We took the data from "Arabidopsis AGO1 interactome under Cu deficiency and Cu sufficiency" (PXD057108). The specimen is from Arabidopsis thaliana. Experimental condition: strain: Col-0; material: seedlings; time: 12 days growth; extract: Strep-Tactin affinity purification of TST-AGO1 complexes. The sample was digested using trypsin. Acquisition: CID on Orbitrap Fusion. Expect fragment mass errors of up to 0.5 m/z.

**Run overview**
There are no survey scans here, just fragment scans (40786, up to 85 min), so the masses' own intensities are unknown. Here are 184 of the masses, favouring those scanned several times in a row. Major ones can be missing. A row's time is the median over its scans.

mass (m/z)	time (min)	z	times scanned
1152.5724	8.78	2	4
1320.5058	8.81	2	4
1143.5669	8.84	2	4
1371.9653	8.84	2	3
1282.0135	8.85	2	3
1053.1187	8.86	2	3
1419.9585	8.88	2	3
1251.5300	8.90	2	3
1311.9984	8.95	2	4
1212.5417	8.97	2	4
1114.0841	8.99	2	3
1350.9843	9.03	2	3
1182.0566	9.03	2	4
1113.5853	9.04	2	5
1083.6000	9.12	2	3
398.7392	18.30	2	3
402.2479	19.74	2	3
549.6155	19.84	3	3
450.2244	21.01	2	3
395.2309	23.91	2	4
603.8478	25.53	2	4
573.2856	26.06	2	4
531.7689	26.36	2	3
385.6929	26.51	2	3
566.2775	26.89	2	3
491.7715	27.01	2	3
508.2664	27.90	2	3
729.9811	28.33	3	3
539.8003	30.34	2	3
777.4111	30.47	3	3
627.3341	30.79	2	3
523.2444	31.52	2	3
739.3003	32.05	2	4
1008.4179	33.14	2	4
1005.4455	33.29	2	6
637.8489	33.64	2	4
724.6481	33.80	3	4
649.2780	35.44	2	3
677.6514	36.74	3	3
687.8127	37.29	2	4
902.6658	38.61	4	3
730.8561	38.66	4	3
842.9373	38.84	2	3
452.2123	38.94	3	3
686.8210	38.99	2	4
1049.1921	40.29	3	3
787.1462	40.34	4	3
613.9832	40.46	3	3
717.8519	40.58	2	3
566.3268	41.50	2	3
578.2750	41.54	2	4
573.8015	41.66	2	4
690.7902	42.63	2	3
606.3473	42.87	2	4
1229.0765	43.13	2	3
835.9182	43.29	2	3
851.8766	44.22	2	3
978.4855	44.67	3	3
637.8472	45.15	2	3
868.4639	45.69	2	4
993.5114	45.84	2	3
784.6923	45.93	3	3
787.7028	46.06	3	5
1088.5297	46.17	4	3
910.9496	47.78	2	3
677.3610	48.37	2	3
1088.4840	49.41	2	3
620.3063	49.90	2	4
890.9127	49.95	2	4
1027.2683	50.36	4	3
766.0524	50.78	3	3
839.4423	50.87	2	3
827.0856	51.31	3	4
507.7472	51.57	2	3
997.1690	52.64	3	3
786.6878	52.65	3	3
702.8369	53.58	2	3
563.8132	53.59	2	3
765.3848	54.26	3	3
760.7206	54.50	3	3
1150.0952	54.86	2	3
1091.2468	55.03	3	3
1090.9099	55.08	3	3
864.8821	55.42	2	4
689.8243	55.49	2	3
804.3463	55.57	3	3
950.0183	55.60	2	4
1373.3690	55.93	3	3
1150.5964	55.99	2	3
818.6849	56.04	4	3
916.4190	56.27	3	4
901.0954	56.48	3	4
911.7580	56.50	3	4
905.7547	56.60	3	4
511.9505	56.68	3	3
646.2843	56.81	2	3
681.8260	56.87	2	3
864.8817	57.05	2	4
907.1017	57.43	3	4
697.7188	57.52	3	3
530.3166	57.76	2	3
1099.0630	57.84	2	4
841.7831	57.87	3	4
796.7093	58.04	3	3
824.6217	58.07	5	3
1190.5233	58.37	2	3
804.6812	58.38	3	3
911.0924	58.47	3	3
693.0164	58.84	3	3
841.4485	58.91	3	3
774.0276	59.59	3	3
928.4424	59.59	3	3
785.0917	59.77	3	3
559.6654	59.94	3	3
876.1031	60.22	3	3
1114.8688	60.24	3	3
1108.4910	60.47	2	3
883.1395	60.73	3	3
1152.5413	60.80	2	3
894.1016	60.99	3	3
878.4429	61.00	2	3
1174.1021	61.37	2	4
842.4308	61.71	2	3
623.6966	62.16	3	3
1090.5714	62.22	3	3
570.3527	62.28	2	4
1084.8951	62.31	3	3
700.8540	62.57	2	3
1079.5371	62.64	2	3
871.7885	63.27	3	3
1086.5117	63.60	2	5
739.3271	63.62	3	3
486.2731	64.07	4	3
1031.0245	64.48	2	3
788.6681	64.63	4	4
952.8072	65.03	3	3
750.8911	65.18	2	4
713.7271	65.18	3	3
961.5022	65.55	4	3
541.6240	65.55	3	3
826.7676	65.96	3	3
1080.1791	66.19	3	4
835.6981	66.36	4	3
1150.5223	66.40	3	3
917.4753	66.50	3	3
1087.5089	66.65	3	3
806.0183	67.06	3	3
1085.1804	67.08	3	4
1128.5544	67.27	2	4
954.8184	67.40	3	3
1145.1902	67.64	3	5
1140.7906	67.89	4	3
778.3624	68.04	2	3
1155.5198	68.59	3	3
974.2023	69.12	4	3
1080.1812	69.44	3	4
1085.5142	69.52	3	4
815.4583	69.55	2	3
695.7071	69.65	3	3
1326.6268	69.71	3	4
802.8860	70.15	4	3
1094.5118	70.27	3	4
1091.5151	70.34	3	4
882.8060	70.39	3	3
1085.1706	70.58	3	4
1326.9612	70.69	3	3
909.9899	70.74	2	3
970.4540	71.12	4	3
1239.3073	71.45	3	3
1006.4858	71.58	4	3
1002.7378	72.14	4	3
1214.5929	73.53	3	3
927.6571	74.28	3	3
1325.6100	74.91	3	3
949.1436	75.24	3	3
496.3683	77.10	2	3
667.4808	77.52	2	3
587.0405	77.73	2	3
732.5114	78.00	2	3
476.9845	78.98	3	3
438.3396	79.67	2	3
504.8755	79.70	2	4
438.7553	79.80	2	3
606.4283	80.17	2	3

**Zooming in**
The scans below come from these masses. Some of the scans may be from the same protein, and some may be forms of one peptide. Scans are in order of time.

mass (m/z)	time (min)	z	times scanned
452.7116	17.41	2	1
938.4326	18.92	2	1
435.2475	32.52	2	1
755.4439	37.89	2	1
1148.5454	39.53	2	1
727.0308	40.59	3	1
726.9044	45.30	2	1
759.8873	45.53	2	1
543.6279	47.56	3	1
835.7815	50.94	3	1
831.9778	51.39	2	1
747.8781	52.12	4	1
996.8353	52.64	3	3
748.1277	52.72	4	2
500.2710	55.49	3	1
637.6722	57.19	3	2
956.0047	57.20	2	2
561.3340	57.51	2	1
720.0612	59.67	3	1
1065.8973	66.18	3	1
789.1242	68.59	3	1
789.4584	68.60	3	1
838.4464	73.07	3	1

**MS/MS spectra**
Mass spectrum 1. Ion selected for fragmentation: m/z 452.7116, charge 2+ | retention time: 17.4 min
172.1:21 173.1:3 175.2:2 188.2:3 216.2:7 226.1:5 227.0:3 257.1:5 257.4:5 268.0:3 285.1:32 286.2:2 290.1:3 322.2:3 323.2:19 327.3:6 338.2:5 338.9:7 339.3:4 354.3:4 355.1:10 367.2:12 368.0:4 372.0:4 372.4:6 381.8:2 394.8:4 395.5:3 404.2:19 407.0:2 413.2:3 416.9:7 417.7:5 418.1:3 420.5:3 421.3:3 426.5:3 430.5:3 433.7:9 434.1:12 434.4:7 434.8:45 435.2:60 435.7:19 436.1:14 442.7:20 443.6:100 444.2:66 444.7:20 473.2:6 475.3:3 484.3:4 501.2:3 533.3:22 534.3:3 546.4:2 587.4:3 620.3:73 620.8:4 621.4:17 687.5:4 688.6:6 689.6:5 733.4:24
Fragment matches: y1+ at 175.2, y2+ at 290.1, y3+ at 404.2, y4+ at 533.3, y5+ at 620.3, y6+ at 733.4, y6++ at 367.2, b2+ at 172.1, b3+ at 285.1, b5+ at 501.2, b4-NH3+ at 355.1, b5-NH3+ at 484.3, prec-H2O++ at 443.6, y4+ isotope at 534.3
Best hit: GNLSENDR - 99%
Source protein: Eukaryotic translation initiation factor isoform 4G-1 (EIF(ISO)4G1, Q93ZT6)

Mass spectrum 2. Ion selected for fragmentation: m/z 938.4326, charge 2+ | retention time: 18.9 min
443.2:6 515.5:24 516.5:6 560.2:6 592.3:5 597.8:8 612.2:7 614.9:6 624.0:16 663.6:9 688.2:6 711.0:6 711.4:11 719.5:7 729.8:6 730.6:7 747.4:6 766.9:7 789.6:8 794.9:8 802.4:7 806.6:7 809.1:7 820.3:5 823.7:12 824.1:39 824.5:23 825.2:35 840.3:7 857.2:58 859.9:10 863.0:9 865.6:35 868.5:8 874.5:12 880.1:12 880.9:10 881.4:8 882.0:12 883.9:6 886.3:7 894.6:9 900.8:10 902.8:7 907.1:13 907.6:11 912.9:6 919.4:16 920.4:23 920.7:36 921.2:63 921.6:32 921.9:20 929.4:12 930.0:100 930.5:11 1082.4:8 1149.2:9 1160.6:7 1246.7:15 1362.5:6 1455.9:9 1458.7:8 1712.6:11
Fragment matches: y6+ at 789.6, y10+ at 1246.7, y10++ at 624.0, y12+ at 1458.7, y12++ at 729.8, y14++ at 809.1, y15++ at 874.5, b5+ at 515.5, y10-H2O++ at 614.9, b6-H2O+ at 612.2, b15-NH3+ at 1712.6, b15++ or y15-H2O++ at 865.6, prec-H2O++ at 929.4, b5+ isotope at 516.5
Best hit: QMSAPDQEAERNDKEK - 99%
Source protein: Eukaryotic translation initiation factor isoform 4G-1 (EIF(ISO)4G1, Q93ZT6)

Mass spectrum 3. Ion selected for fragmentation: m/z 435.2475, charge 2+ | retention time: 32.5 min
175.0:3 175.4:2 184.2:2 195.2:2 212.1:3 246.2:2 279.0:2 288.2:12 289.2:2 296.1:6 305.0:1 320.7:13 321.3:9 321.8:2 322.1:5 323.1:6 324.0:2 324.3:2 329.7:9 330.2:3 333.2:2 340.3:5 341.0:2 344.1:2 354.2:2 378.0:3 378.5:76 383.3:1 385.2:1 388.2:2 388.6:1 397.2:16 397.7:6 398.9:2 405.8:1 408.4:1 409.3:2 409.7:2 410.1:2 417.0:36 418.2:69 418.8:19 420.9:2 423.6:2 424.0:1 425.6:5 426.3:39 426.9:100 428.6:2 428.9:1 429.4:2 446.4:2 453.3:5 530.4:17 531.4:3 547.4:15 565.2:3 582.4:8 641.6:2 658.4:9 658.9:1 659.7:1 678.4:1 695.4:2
Fragment matches: y1+ at 175.0, y2+ at 288.2, y4+ at 530.4, y5+ at 658.4, y5++ at 329.7, y6++ at 378.5, b2+ at 212.1, b3+ at 340.3, b4+ at 453.3, b5+ at 582.4, y5-H2O++ at 320.7, b2-NH3+ at 195.2, b3-NH3+ at 323.1, b5-NH3+ at 565.2, prec-H2O++ at 426.3, y4+ isotope at 531.4
Best hit: NPQLELR - 99%
Source protein: Eukaryotic translation initiation factor isoform 4G-1 (EIF(ISO)4G1, Q93ZT6)

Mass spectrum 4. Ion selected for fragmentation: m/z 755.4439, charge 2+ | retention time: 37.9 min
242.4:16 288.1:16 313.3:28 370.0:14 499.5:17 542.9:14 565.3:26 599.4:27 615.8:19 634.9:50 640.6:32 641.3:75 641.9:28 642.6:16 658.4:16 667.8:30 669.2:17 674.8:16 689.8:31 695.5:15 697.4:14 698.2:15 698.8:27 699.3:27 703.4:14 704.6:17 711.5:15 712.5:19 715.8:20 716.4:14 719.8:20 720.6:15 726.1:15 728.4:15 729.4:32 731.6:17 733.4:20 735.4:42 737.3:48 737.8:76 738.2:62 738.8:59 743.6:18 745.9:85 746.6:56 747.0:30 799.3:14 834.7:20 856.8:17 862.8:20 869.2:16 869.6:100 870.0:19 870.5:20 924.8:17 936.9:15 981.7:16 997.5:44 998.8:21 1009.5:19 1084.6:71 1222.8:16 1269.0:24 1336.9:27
Relative to scan 3, the neutral mass is about 640.39 Da heavier. The peaks in common include that scan's y2+ and y5+. Shifted by that mass: scan 3's b5+ to 1222.8 (b11+ here).
Fragment matches: y2+ at 288.1, y5+ at 658.4, y7+ at 869.6, y8+ at 997.5, y8++ at 499.5, y9+ at 1084.6, y9++ at 542.9, y10++ at 599.4, y11+ at 1269.0, y11++ at 634.9, y12++ at 699.3, b2+ at 242.4, b3+ at 313.3, b6+ at 641.3, b11+ at 1222.8, prec-H2O++ at 746.6
Best hit: LQALSKNPQLELR - 98%
Source protein: Eukaryotic translation initiation factor isoform 4G-1 (EIF(ISO)4G1, Q93ZT6)

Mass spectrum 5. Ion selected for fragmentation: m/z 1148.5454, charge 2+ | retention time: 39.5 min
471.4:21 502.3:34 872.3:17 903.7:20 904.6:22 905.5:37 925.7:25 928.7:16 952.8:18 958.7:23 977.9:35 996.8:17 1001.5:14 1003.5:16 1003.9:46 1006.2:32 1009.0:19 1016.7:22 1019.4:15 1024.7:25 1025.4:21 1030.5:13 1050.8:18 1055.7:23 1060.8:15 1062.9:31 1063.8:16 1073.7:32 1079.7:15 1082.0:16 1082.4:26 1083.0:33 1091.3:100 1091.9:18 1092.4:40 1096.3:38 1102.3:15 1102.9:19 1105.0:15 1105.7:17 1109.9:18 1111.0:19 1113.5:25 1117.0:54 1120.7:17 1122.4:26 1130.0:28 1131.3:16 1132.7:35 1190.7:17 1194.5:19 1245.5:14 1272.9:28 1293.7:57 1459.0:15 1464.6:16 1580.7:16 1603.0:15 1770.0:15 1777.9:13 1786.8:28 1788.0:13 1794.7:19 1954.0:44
Fragment matches: y4+ at 502.3, y9+ at 1003.9, y10+ at 1102.9, y12+ at 1272.9, y18+ at 1786.8, y20++ at 1019.4, y21++ at 1062.9, y22++ at 1091.3, b11+ at 1024.7, b13+ at 1194.5, b14+ at 1293.7, b16+ at 1464.6, b19+ at 1794.7, y18-NH3+ at 1770.0, b19-NH3+ at 1777.9, y18+ isotope at 1788.0
Best hit: DGSHLANGSANGLVGNNSEPVMR - 90%
Source protein: Transcriptional corepressor LEUNIG (LUG, Q9FUY2)

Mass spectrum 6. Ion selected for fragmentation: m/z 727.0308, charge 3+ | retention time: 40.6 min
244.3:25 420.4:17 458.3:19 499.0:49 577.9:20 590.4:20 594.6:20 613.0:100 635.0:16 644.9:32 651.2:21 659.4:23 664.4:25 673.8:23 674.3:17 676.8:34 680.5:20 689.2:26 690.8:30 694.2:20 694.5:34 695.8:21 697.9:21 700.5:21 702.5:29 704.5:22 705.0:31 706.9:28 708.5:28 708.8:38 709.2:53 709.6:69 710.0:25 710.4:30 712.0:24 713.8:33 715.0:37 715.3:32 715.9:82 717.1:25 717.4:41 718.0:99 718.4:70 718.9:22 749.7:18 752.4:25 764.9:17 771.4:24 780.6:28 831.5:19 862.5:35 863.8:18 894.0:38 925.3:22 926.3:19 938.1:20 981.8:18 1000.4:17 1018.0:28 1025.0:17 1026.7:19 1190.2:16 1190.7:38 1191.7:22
Fragment matches: y7+ at 862.5, b8+ at 925.3, b9++ at 499.0, b11++ at 577.9, b12++ at 659.4, b13++ at 715.9, b14++ at 780.6, b13-H2O++ at 706.9, b14-H2O++ at 771.4
Best hit: TNEKHSEVAASYIETQMIK - 90%
Source protein: Transcriptional corepressor LEUNIG (LUG, Q9FUY2)

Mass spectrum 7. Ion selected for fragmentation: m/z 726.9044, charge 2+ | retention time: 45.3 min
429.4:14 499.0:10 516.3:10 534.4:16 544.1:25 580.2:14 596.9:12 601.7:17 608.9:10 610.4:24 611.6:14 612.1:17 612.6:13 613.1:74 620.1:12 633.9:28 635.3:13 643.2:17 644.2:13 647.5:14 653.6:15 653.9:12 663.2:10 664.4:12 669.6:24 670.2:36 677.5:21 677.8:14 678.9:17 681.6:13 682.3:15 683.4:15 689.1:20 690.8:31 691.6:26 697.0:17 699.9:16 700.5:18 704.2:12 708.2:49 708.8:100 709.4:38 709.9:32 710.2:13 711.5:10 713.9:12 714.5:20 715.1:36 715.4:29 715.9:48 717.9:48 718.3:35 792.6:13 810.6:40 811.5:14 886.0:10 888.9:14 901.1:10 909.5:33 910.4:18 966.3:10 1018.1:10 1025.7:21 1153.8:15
Fragment matches: y5+ at 534.4, y6+ at 647.5, y7+ at 810.6, y8+ at 909.5, y10+ at 1153.8, y11++ at 633.9, y12++ at 677.5, b4+ at 429.4, b5+ at 544.1, b6+ at 643.2, a5+ or y5-H2O+ at 516.3, prec-H2O++ at 717.9, y7+ isotope at 811.5, y8+ isotope at 910.4
Best hit: VSLEDVYLGTTKK - 99%
Source protein: Chaperone protein dnaJ 2 (ATJ2, P42825)

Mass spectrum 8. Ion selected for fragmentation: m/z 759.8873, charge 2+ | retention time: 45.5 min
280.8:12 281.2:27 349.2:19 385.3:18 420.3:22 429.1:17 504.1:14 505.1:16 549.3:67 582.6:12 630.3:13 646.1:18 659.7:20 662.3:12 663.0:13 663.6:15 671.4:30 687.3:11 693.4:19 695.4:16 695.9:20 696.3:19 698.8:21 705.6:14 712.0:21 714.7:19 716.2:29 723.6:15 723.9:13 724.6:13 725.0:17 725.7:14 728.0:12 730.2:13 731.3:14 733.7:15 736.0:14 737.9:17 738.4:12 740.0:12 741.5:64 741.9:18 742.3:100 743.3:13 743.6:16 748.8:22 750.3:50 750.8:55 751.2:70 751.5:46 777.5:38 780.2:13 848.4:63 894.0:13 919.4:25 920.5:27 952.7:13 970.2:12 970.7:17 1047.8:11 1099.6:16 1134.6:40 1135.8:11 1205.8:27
Fragment matches: y2+ at 349.2, y3+ at 420.3, y4+ at 549.3, y5+ at 662.3, y6+ at 777.5, y7+ at 848.4, y8+ at 919.4, y10+ at 1134.6, b4+ at 385.3, b7+ at 671.4, b8+ at 742.3, b10+ at 970.7, b11+ at 1099.6, prec-H2O++ at 751.2, b8+ isotope at 743.3
Best hit: SLLASQAADIEAC[+71.0371]R - 75%
Source protein: Eukaryotic translation initiation factor isoform 4G-1 (EIF(ISO)4G1, Q93ZT6), if the peptide is right

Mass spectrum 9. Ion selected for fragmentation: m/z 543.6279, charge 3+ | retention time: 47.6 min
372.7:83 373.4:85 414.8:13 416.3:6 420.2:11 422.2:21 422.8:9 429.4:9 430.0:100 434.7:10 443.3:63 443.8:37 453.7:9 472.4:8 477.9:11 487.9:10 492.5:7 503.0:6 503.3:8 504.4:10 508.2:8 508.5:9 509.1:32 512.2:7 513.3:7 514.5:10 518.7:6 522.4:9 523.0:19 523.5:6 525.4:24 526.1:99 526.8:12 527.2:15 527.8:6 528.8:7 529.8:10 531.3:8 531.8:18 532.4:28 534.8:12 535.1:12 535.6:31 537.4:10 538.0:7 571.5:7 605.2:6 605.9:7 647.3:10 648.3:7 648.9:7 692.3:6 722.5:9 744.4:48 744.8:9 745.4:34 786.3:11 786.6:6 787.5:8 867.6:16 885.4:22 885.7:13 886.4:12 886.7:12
Fragment matches: y4+ at 420.2, y6+ at 647.3, y7+ at 744.4, y7++ at 372.7, y8++ at 422.2, y10++ at 535.6, b5+ at 472.4, b9+ at 885.4, b9++ at 443.3, b13++ at 648.9, y5-NH3+ or a6+ at 531.3, b8+ or y15++ at 786.3
Best hit: GESVVSNLVPVQSASR - 90%
Source protein: Eukaryotic translation initiation factor isoform 4G-1 (EIF(ISO)4G1, Q93ZT6)

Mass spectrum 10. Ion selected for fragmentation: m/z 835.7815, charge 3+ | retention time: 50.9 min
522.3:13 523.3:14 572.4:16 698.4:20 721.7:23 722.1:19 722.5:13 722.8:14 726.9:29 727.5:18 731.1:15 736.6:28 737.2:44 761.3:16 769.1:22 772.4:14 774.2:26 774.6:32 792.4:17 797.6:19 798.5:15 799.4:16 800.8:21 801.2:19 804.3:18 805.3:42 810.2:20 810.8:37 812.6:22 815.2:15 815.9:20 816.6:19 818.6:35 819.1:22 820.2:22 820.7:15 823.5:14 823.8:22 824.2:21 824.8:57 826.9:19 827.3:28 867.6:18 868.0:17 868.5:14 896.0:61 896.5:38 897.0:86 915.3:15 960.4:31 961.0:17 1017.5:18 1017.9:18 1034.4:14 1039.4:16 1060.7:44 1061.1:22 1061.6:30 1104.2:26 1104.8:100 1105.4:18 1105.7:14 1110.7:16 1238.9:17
Fragment matches: y8+ at 915.3, y15++ at 810.8, y17++ at 867.6, y19++ at 960.4, y21++ at 1060.7, y22++ at 1104.2, b8+ at 772.4, b7-NH3+ or y6-NH3+ at 698.4, y18++ or b19++ at 896.0
Best hit: ANISSNQGGGPAPVLVKAEVPWSAR - 90%
Source protein: Eukaryotic translation initiation factor isoform 4G-1 (EIF(ISO)4G1, Q93ZT6)

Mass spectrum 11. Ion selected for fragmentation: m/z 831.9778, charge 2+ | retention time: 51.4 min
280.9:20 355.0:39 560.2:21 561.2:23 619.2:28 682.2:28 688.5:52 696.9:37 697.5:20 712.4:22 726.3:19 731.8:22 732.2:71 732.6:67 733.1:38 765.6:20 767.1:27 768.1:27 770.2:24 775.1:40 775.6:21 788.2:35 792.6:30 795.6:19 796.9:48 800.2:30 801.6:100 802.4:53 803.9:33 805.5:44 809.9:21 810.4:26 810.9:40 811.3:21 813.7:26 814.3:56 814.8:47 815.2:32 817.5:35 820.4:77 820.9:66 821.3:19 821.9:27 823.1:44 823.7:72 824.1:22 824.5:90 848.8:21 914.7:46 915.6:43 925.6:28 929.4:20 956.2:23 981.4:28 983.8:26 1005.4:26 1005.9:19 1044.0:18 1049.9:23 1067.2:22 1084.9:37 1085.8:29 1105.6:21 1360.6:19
Fragment matches: y5+ at 560.2, y6+ at 688.5, y7+ at 801.6, y8+ at 914.7, y10+ at 1084.9, y14++ at 732.2, b6-H2O+ at 561.2, prec-H2O++ at 823.1, y7+ isotope at 802.4
Best hit: SISSGFGILLKEQGVK - 99%
Source protein: Mitochondrial phosphate carrier protein 3, mitochondrial (MPT3, Q9FMU6)

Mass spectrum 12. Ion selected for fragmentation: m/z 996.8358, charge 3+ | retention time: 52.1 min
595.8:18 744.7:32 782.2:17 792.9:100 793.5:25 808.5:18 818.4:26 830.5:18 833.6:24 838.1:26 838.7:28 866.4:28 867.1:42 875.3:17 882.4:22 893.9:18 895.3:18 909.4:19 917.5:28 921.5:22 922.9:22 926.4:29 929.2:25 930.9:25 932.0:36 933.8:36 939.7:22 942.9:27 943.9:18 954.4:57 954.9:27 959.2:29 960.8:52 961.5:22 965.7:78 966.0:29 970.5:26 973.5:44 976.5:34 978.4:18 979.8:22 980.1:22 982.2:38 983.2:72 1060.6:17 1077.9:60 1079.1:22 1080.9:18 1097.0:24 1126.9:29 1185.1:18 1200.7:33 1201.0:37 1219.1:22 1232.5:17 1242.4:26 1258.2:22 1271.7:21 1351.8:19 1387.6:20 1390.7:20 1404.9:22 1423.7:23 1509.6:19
Fragment matches: y6+ at 793.5, y7+ at 921.5, y10++ at 595.8, y12+ at 1390.7, y13++ at 744.7, y14++ at 792.9, y15++ at 866.4, y16++ at 917.5, y17++ at 965.7, y21++ at 1201.0, y22+++ at 838.7, b7+ at 818.4, b12-NH3+ at 1387.6
Best hit: LC[+57.0215]SDINDQLPTFPPAEPGDKEITFKR - 90%
Source protein: Eukaryotic translation initiation factor isoform 4G-1 (EIF(ISO)4G1, Q93ZT6)

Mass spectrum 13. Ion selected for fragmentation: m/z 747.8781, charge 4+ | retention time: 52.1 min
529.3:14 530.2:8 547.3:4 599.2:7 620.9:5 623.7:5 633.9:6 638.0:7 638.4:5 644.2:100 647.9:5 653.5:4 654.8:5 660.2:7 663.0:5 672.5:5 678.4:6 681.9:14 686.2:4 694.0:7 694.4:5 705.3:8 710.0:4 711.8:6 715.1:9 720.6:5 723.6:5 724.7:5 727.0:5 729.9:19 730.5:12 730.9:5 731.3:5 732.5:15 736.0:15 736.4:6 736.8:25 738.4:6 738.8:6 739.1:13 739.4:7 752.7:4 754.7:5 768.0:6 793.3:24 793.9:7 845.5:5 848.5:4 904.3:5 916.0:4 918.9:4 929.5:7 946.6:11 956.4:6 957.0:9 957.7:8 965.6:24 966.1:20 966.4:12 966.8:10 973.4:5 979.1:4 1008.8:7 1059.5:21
Fragment matches: y14+++ at 529.3, y17++ at 965.6, y17+++ at 644.2, y18+++ at 681.9, b8+ at 946.6, b9+ at 1059.5, y14++ or y6+ at 793.3
Best hit: LC[+57.0215]SDINDQLPTFPPAEPGDKEITFKR - 85%
Source protein: Eukaryotic translation initiation factor isoform 4G-1 (EIF(ISO)4G1, Q93ZT6)

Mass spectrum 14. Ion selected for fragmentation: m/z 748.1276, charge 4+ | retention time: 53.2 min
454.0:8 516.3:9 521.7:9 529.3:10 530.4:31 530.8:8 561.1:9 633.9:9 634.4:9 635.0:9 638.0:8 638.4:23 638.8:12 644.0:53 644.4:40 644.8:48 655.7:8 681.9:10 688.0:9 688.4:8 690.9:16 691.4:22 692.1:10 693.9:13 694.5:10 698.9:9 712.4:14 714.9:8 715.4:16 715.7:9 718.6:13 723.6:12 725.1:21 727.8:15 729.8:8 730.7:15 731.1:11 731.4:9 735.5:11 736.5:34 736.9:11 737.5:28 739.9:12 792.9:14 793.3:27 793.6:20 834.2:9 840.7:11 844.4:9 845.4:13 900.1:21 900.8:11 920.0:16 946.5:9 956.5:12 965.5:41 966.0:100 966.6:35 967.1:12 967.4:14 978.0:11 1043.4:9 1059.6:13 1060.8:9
Fragment matches: nothing assigned
Best hit: unassigned

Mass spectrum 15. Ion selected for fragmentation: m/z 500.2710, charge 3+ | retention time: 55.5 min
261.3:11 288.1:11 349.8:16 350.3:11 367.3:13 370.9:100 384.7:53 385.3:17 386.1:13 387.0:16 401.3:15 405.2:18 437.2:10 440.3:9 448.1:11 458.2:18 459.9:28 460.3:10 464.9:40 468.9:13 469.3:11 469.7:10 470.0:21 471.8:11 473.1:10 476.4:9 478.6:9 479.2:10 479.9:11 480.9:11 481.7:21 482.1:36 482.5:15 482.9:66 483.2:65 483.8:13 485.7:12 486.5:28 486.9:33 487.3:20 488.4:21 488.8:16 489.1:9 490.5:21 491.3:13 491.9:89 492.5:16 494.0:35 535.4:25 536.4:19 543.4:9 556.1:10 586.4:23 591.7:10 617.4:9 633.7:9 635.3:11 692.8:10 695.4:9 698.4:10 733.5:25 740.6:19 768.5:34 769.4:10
Fragment matches: y5+ at 698.4, y10++ at 635.3, b5+ at 543.4, b7++ at 401.3, b8++ at 482.9, y4+ or y8++ at 535.4
Best hit: TKSLLEEYFNVR - 95%
Source protein: Eukaryotic translation initiation factor isoform 4G-1 (EIF(ISO)4G1, Q93ZT6)

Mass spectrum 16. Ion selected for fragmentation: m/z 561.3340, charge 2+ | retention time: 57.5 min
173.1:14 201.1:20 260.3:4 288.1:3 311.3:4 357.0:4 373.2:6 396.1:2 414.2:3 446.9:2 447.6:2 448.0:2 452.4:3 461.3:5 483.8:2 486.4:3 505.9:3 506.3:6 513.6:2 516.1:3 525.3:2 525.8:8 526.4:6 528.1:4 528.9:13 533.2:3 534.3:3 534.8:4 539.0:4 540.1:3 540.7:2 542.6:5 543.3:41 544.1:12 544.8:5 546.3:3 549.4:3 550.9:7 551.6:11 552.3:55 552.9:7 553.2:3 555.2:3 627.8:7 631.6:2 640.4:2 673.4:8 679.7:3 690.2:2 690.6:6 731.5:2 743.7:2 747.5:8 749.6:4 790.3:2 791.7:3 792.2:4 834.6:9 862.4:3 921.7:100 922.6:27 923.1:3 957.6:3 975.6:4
Fragment matches: y3+ at 373.2, y4+ at 486.4, y5+ at 543.3, y6+ at 690.6, y7+ at 747.5, y8+ at 834.6, y9+ at 921.7, b2+ at 201.1, b3+ at 288.1, b8+ at 749.6, b9+ at 862.4, b10+ at 975.6, y5-NH3+ at 526.4, y6-NH3+ at 673.4, b5-H2O+ at 414.2, b8-H2O+ at 731.5, b10-H2O+ at 957.6, a2+ at 173.1, prec-H2O++ at 552.3, y9+ isotope at 922.6
Best hit: SISSGFGILLK - 99%
Source protein: Mitochondrial phosphate carrier protein 3, mitochondrial (MPT3, Q9FMU6)

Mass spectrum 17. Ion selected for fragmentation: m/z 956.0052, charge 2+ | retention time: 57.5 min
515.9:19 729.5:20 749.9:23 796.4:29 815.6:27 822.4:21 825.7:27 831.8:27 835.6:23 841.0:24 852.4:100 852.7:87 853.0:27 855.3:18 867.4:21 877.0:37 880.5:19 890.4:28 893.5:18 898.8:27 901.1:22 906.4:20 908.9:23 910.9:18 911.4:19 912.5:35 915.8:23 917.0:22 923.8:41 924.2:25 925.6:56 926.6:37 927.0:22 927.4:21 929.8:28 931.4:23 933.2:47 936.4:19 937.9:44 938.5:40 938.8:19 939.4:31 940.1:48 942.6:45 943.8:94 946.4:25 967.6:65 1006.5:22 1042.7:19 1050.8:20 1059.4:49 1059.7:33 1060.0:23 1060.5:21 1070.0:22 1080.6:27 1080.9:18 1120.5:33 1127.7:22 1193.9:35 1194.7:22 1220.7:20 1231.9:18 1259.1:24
Fragment matches: y8+ at 852.4, y9+ at 967.6, y10+ at 1080.6, y11+ at 1193.9, b10+ at 1059.4, y11+ isotope at 1194.7
Best hit: FGDNVGQLLDPSHASILK - 90%
Source protein: Transcriptional corepressor LEUNIG (LUG, Q9FUY2)

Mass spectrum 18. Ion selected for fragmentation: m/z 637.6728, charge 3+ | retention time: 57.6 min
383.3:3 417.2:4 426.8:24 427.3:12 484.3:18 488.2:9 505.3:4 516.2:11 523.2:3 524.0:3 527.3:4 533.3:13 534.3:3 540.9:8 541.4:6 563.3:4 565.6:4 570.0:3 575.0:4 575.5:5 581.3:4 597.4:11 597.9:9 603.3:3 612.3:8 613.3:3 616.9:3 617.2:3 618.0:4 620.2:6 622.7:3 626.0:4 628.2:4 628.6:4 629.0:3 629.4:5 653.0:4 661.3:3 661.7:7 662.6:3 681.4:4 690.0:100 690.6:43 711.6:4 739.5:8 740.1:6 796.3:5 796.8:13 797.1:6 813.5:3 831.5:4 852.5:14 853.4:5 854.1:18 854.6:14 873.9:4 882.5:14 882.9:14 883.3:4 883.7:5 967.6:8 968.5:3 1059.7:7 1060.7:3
The same neutral mass as scan 17, in a different charge state and at about the same time. Shared peaks include scan 17's b10+, y8+ and y9+.
Fragment matches: y8+ at 852.5, y8++ at 426.8, y9+ at 967.6, y9++ at 484.3, y10++ at 540.9, y11++ at 597.4, y13++ at 690.0, y14++ at 739.5, y15++ at 796.8, y16++ at 854.1, y17++ at 882.5, b5+ at 533.3, b8+ at 831.5, b10+ at 1059.7, b5-NH3+ at 516.2, b8-H2O+ at 813.5, b5+ isotope at 534.3, y8+ isotope at 853.4, y9+ isotope at 968.5, b10+ isotope at 1060.7
Best hit: FGDNVGQLLDPSHASILK - 99%
Source protein: Transcriptional corepressor LEUNIG (LUG, Q9FUY2)

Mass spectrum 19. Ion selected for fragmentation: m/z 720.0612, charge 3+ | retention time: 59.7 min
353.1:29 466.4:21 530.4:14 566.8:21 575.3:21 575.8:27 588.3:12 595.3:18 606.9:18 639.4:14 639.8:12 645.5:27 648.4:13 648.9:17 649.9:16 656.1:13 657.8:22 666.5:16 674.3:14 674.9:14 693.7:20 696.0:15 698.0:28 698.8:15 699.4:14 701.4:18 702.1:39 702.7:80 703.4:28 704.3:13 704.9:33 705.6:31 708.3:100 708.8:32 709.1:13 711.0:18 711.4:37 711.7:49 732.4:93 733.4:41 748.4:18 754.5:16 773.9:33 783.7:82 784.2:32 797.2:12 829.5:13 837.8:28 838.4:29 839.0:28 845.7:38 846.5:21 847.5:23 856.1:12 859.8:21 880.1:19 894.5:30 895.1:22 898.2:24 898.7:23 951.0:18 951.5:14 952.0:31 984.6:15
Fragment matches: y4+ at 530.4, y5+ at 645.5, y6+ at 732.4, y7+ at 845.7, y13++ at 773.9, y14++ at 838.4, y15++ at 894.5, y16++ at 951.0, b4-H2O+ at 466.4, y6+ isotope at 733.4, y7+ isotope at 846.5
Best hit: EQLLELKETTQLSDEILR - 99%
Source protein: Eukaryotic translation initiation factor isoform 4G-1 (EIF(ISO)4G1, Q93ZT6)

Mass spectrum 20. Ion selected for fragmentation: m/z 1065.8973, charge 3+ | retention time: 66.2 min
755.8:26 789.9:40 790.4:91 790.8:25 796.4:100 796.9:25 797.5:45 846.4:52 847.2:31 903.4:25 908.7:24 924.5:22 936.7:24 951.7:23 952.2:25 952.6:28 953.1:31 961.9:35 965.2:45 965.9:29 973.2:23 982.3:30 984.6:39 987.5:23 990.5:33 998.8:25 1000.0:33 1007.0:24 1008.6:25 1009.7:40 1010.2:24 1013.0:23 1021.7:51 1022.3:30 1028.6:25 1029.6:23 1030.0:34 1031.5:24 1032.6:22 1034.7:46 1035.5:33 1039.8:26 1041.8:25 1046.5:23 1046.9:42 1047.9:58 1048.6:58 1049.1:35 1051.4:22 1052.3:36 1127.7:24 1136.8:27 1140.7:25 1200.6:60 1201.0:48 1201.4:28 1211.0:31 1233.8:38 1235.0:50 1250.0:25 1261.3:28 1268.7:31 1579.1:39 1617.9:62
Fragment matches: y8+ at 796.4, y9+ at 924.5, y13+ at 1268.7, y16+ at 1579.1, y16++ at 789.9, y17++ at 846.4, y20++ at 982.3, b9+ at 903.4, b13+ at 1233.8, b17+ at 1617.9, b24++ at 1136.8, b25++ at 1200.6, y20-H2O++ at 973.2, b24-H2O++ at 1127.7
Best hit: SMTLGKDGLGSSVGDVLPNVGSSLQPGGSLLPR - 90%
Source protein: Transcriptional corepressor LEUNIG (LUG, Q9FUY2)

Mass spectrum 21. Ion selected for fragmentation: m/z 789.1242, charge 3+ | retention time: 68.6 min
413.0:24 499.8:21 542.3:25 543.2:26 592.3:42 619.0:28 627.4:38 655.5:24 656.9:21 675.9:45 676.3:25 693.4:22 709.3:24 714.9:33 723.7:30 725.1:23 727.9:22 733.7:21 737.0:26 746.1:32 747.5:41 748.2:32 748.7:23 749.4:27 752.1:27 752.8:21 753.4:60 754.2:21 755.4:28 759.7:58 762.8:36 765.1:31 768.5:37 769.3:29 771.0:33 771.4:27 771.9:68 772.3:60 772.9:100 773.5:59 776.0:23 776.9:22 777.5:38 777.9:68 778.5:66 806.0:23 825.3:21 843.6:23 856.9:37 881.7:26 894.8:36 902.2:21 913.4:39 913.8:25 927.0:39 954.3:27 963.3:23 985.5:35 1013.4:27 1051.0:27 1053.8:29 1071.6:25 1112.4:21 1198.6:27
Fragment matches: y5+ at 542.3, y6+ at 655.5, y9++ at 499.8, b12++ at 627.4, b7-NH3+ at 709.3, y12++ or b11++ at 592.3
Best hit: DIALANKETLIAGGPFVLPLANK - 65%
Source protein: 1-deoxy-D-xylulose 5-phosphate reductoisomerase, chloroplastic (DXR, Q9XFS9), if the peptide is right

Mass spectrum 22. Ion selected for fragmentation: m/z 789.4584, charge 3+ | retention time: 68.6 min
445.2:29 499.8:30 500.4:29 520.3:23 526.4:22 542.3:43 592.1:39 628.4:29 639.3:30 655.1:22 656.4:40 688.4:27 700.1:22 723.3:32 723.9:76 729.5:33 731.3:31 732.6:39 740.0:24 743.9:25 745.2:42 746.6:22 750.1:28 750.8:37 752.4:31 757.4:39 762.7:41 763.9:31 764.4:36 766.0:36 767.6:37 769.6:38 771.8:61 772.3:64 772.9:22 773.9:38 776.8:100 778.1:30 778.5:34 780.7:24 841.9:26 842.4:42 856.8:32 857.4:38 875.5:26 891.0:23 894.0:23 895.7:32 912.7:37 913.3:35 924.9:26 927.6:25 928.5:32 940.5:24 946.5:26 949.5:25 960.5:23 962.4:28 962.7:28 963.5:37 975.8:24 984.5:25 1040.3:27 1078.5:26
Fragment matches: y4+ at 445.2, y5+ at 542.3, b18++ at 912.7, b11++ or y12++ at 592.1
Best hit: DIALANKETLIAGGPFVLPLANK at M+1 - 50%
Source protein: 1-deoxy-D-xylulose 5-phosphate reductoisomerase, chloroplastic (DXR, Q9XFS9), if the peptide is right

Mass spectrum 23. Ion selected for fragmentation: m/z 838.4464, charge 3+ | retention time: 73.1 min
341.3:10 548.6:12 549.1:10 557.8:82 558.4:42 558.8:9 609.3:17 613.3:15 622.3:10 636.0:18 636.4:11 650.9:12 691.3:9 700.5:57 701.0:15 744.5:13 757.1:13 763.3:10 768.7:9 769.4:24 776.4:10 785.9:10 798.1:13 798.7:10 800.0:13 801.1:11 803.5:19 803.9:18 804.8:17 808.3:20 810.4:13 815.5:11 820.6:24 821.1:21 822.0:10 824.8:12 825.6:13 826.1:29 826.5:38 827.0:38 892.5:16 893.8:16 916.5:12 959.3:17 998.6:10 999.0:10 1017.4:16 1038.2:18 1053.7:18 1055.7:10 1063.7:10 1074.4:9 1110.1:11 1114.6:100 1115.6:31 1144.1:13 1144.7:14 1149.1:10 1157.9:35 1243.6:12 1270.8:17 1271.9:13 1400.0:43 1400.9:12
Fragment matches: y5+ at 609.3, y6+ at 769.4, y7+ at 916.5, y8+ at 1017.4, y9+ at 1114.6, y9++ at 557.8, y10+ at 1243.6, y10++ at 622.3, y16++ at 959.3, b7+ at 744.5, b11+ at 1157.9, b12+ at 1270.8, b12++ at 636.0, b13+ at 1400.0, b13++ at 700.5, y9+ isotope at 1115.6, b12+ isotope at 1271.9, b13+ isotope at 1400.9
Best hit: GVITLIFDKAVLEPTFC[+57.0215]PMYAK - 90%
Source protein: Eukaryotic translation initiation factor isoform 4G-1 (EIF(ISO)4G1, Q93ZT6)

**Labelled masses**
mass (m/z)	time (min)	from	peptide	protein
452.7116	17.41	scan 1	GNLSENDR	EIF(ISO)4G1
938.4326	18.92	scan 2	QMSAPDQEAERNDKEK	EIF(ISO)4G1
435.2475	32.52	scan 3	NPQLELR	EIF(ISO)4G1
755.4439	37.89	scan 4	LQALSKNPQLELR	EIF(ISO)4G1
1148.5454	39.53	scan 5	DGSHLANGSANGLVGNNSEPVMR	LUG
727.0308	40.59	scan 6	TNEKHSEVAASYIETQMIK	LUG
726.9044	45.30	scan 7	VSLEDVYLGTTKK	ATJ2
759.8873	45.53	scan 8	SLLASQAADIEAC[+71.0371]R (uncertain)	EIF(ISO)4G1, if the peptide is right
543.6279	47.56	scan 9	GESVVSNLVPVQSASR	EIF(ISO)4G1
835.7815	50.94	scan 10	ANISSNQGGGPAPVLVKAEVPWSAR	EIF(ISO)4G1
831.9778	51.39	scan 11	SISSGFGILLKEQGVK	MPT3
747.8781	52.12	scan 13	LC[+57.0215]SDINDQLPTFPPAEPGDKEITFKR	EIF(ISO)4G1
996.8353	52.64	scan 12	LC[+57.0215]SDINDQLPTFPPAEPGDKEITFKR	EIF(ISO)4G1
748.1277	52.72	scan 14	unknown	-
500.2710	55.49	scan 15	TKSLLEEYFNVR	EIF(ISO)4G1
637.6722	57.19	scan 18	FGDNVGQLLDPSHASILK	LUG
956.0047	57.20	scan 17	FGDNVGQLLDPSHASILK	LUG
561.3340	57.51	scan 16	SISSGFGILLK	MPT3
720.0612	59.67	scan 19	EQLLELKETTQLSDEILR	EIF(ISO)4G1
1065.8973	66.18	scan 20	SMTLGKDGLGSSVGDVLPNVGSSLQPGGSLLPR	LUG
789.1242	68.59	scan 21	DIALANKETLIAGGPFVLPLANK (uncertain)	DXR, if the peptide is right
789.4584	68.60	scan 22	DIALANKETLIAGGPFVLPLANK at M+1 (only a guess)	DXR, if the peptide is right
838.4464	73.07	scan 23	GVITLIFDKAVLEPTFC[+57.0215]PMYAK	EIF(ISO)4G1

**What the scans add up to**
- Scans 1, 2, 3, 4, 9, 10, 12, 13, 15, 19 and 23: 10 peptides of Eukaryotic translation initiation factor isoform 4G-1 (EIF(ISO)4G1, Q93ZT6). These scans cover residues 75-92, 111-126, 181-205, 207-214, 251-298, 320-335, 414-426 and 621-632 of its 780 residues. Scan 8 may belong here too.
- Scans 5, 6, 17, 18 and 20: 4 peptides of Transcriptional corepressor LEUNIG (LUG, Q9FUY2). These scans cover residues 67-85, 187-209, 244-261 and 402-434 of its 931 residues.
- Scans 11 and 16: 2 peptides of Mitochondrial phosphate carrier protein 3, mitochondrial (MPT3, Q9FMU6). These scans cover residues 115-130 of its 375 residues.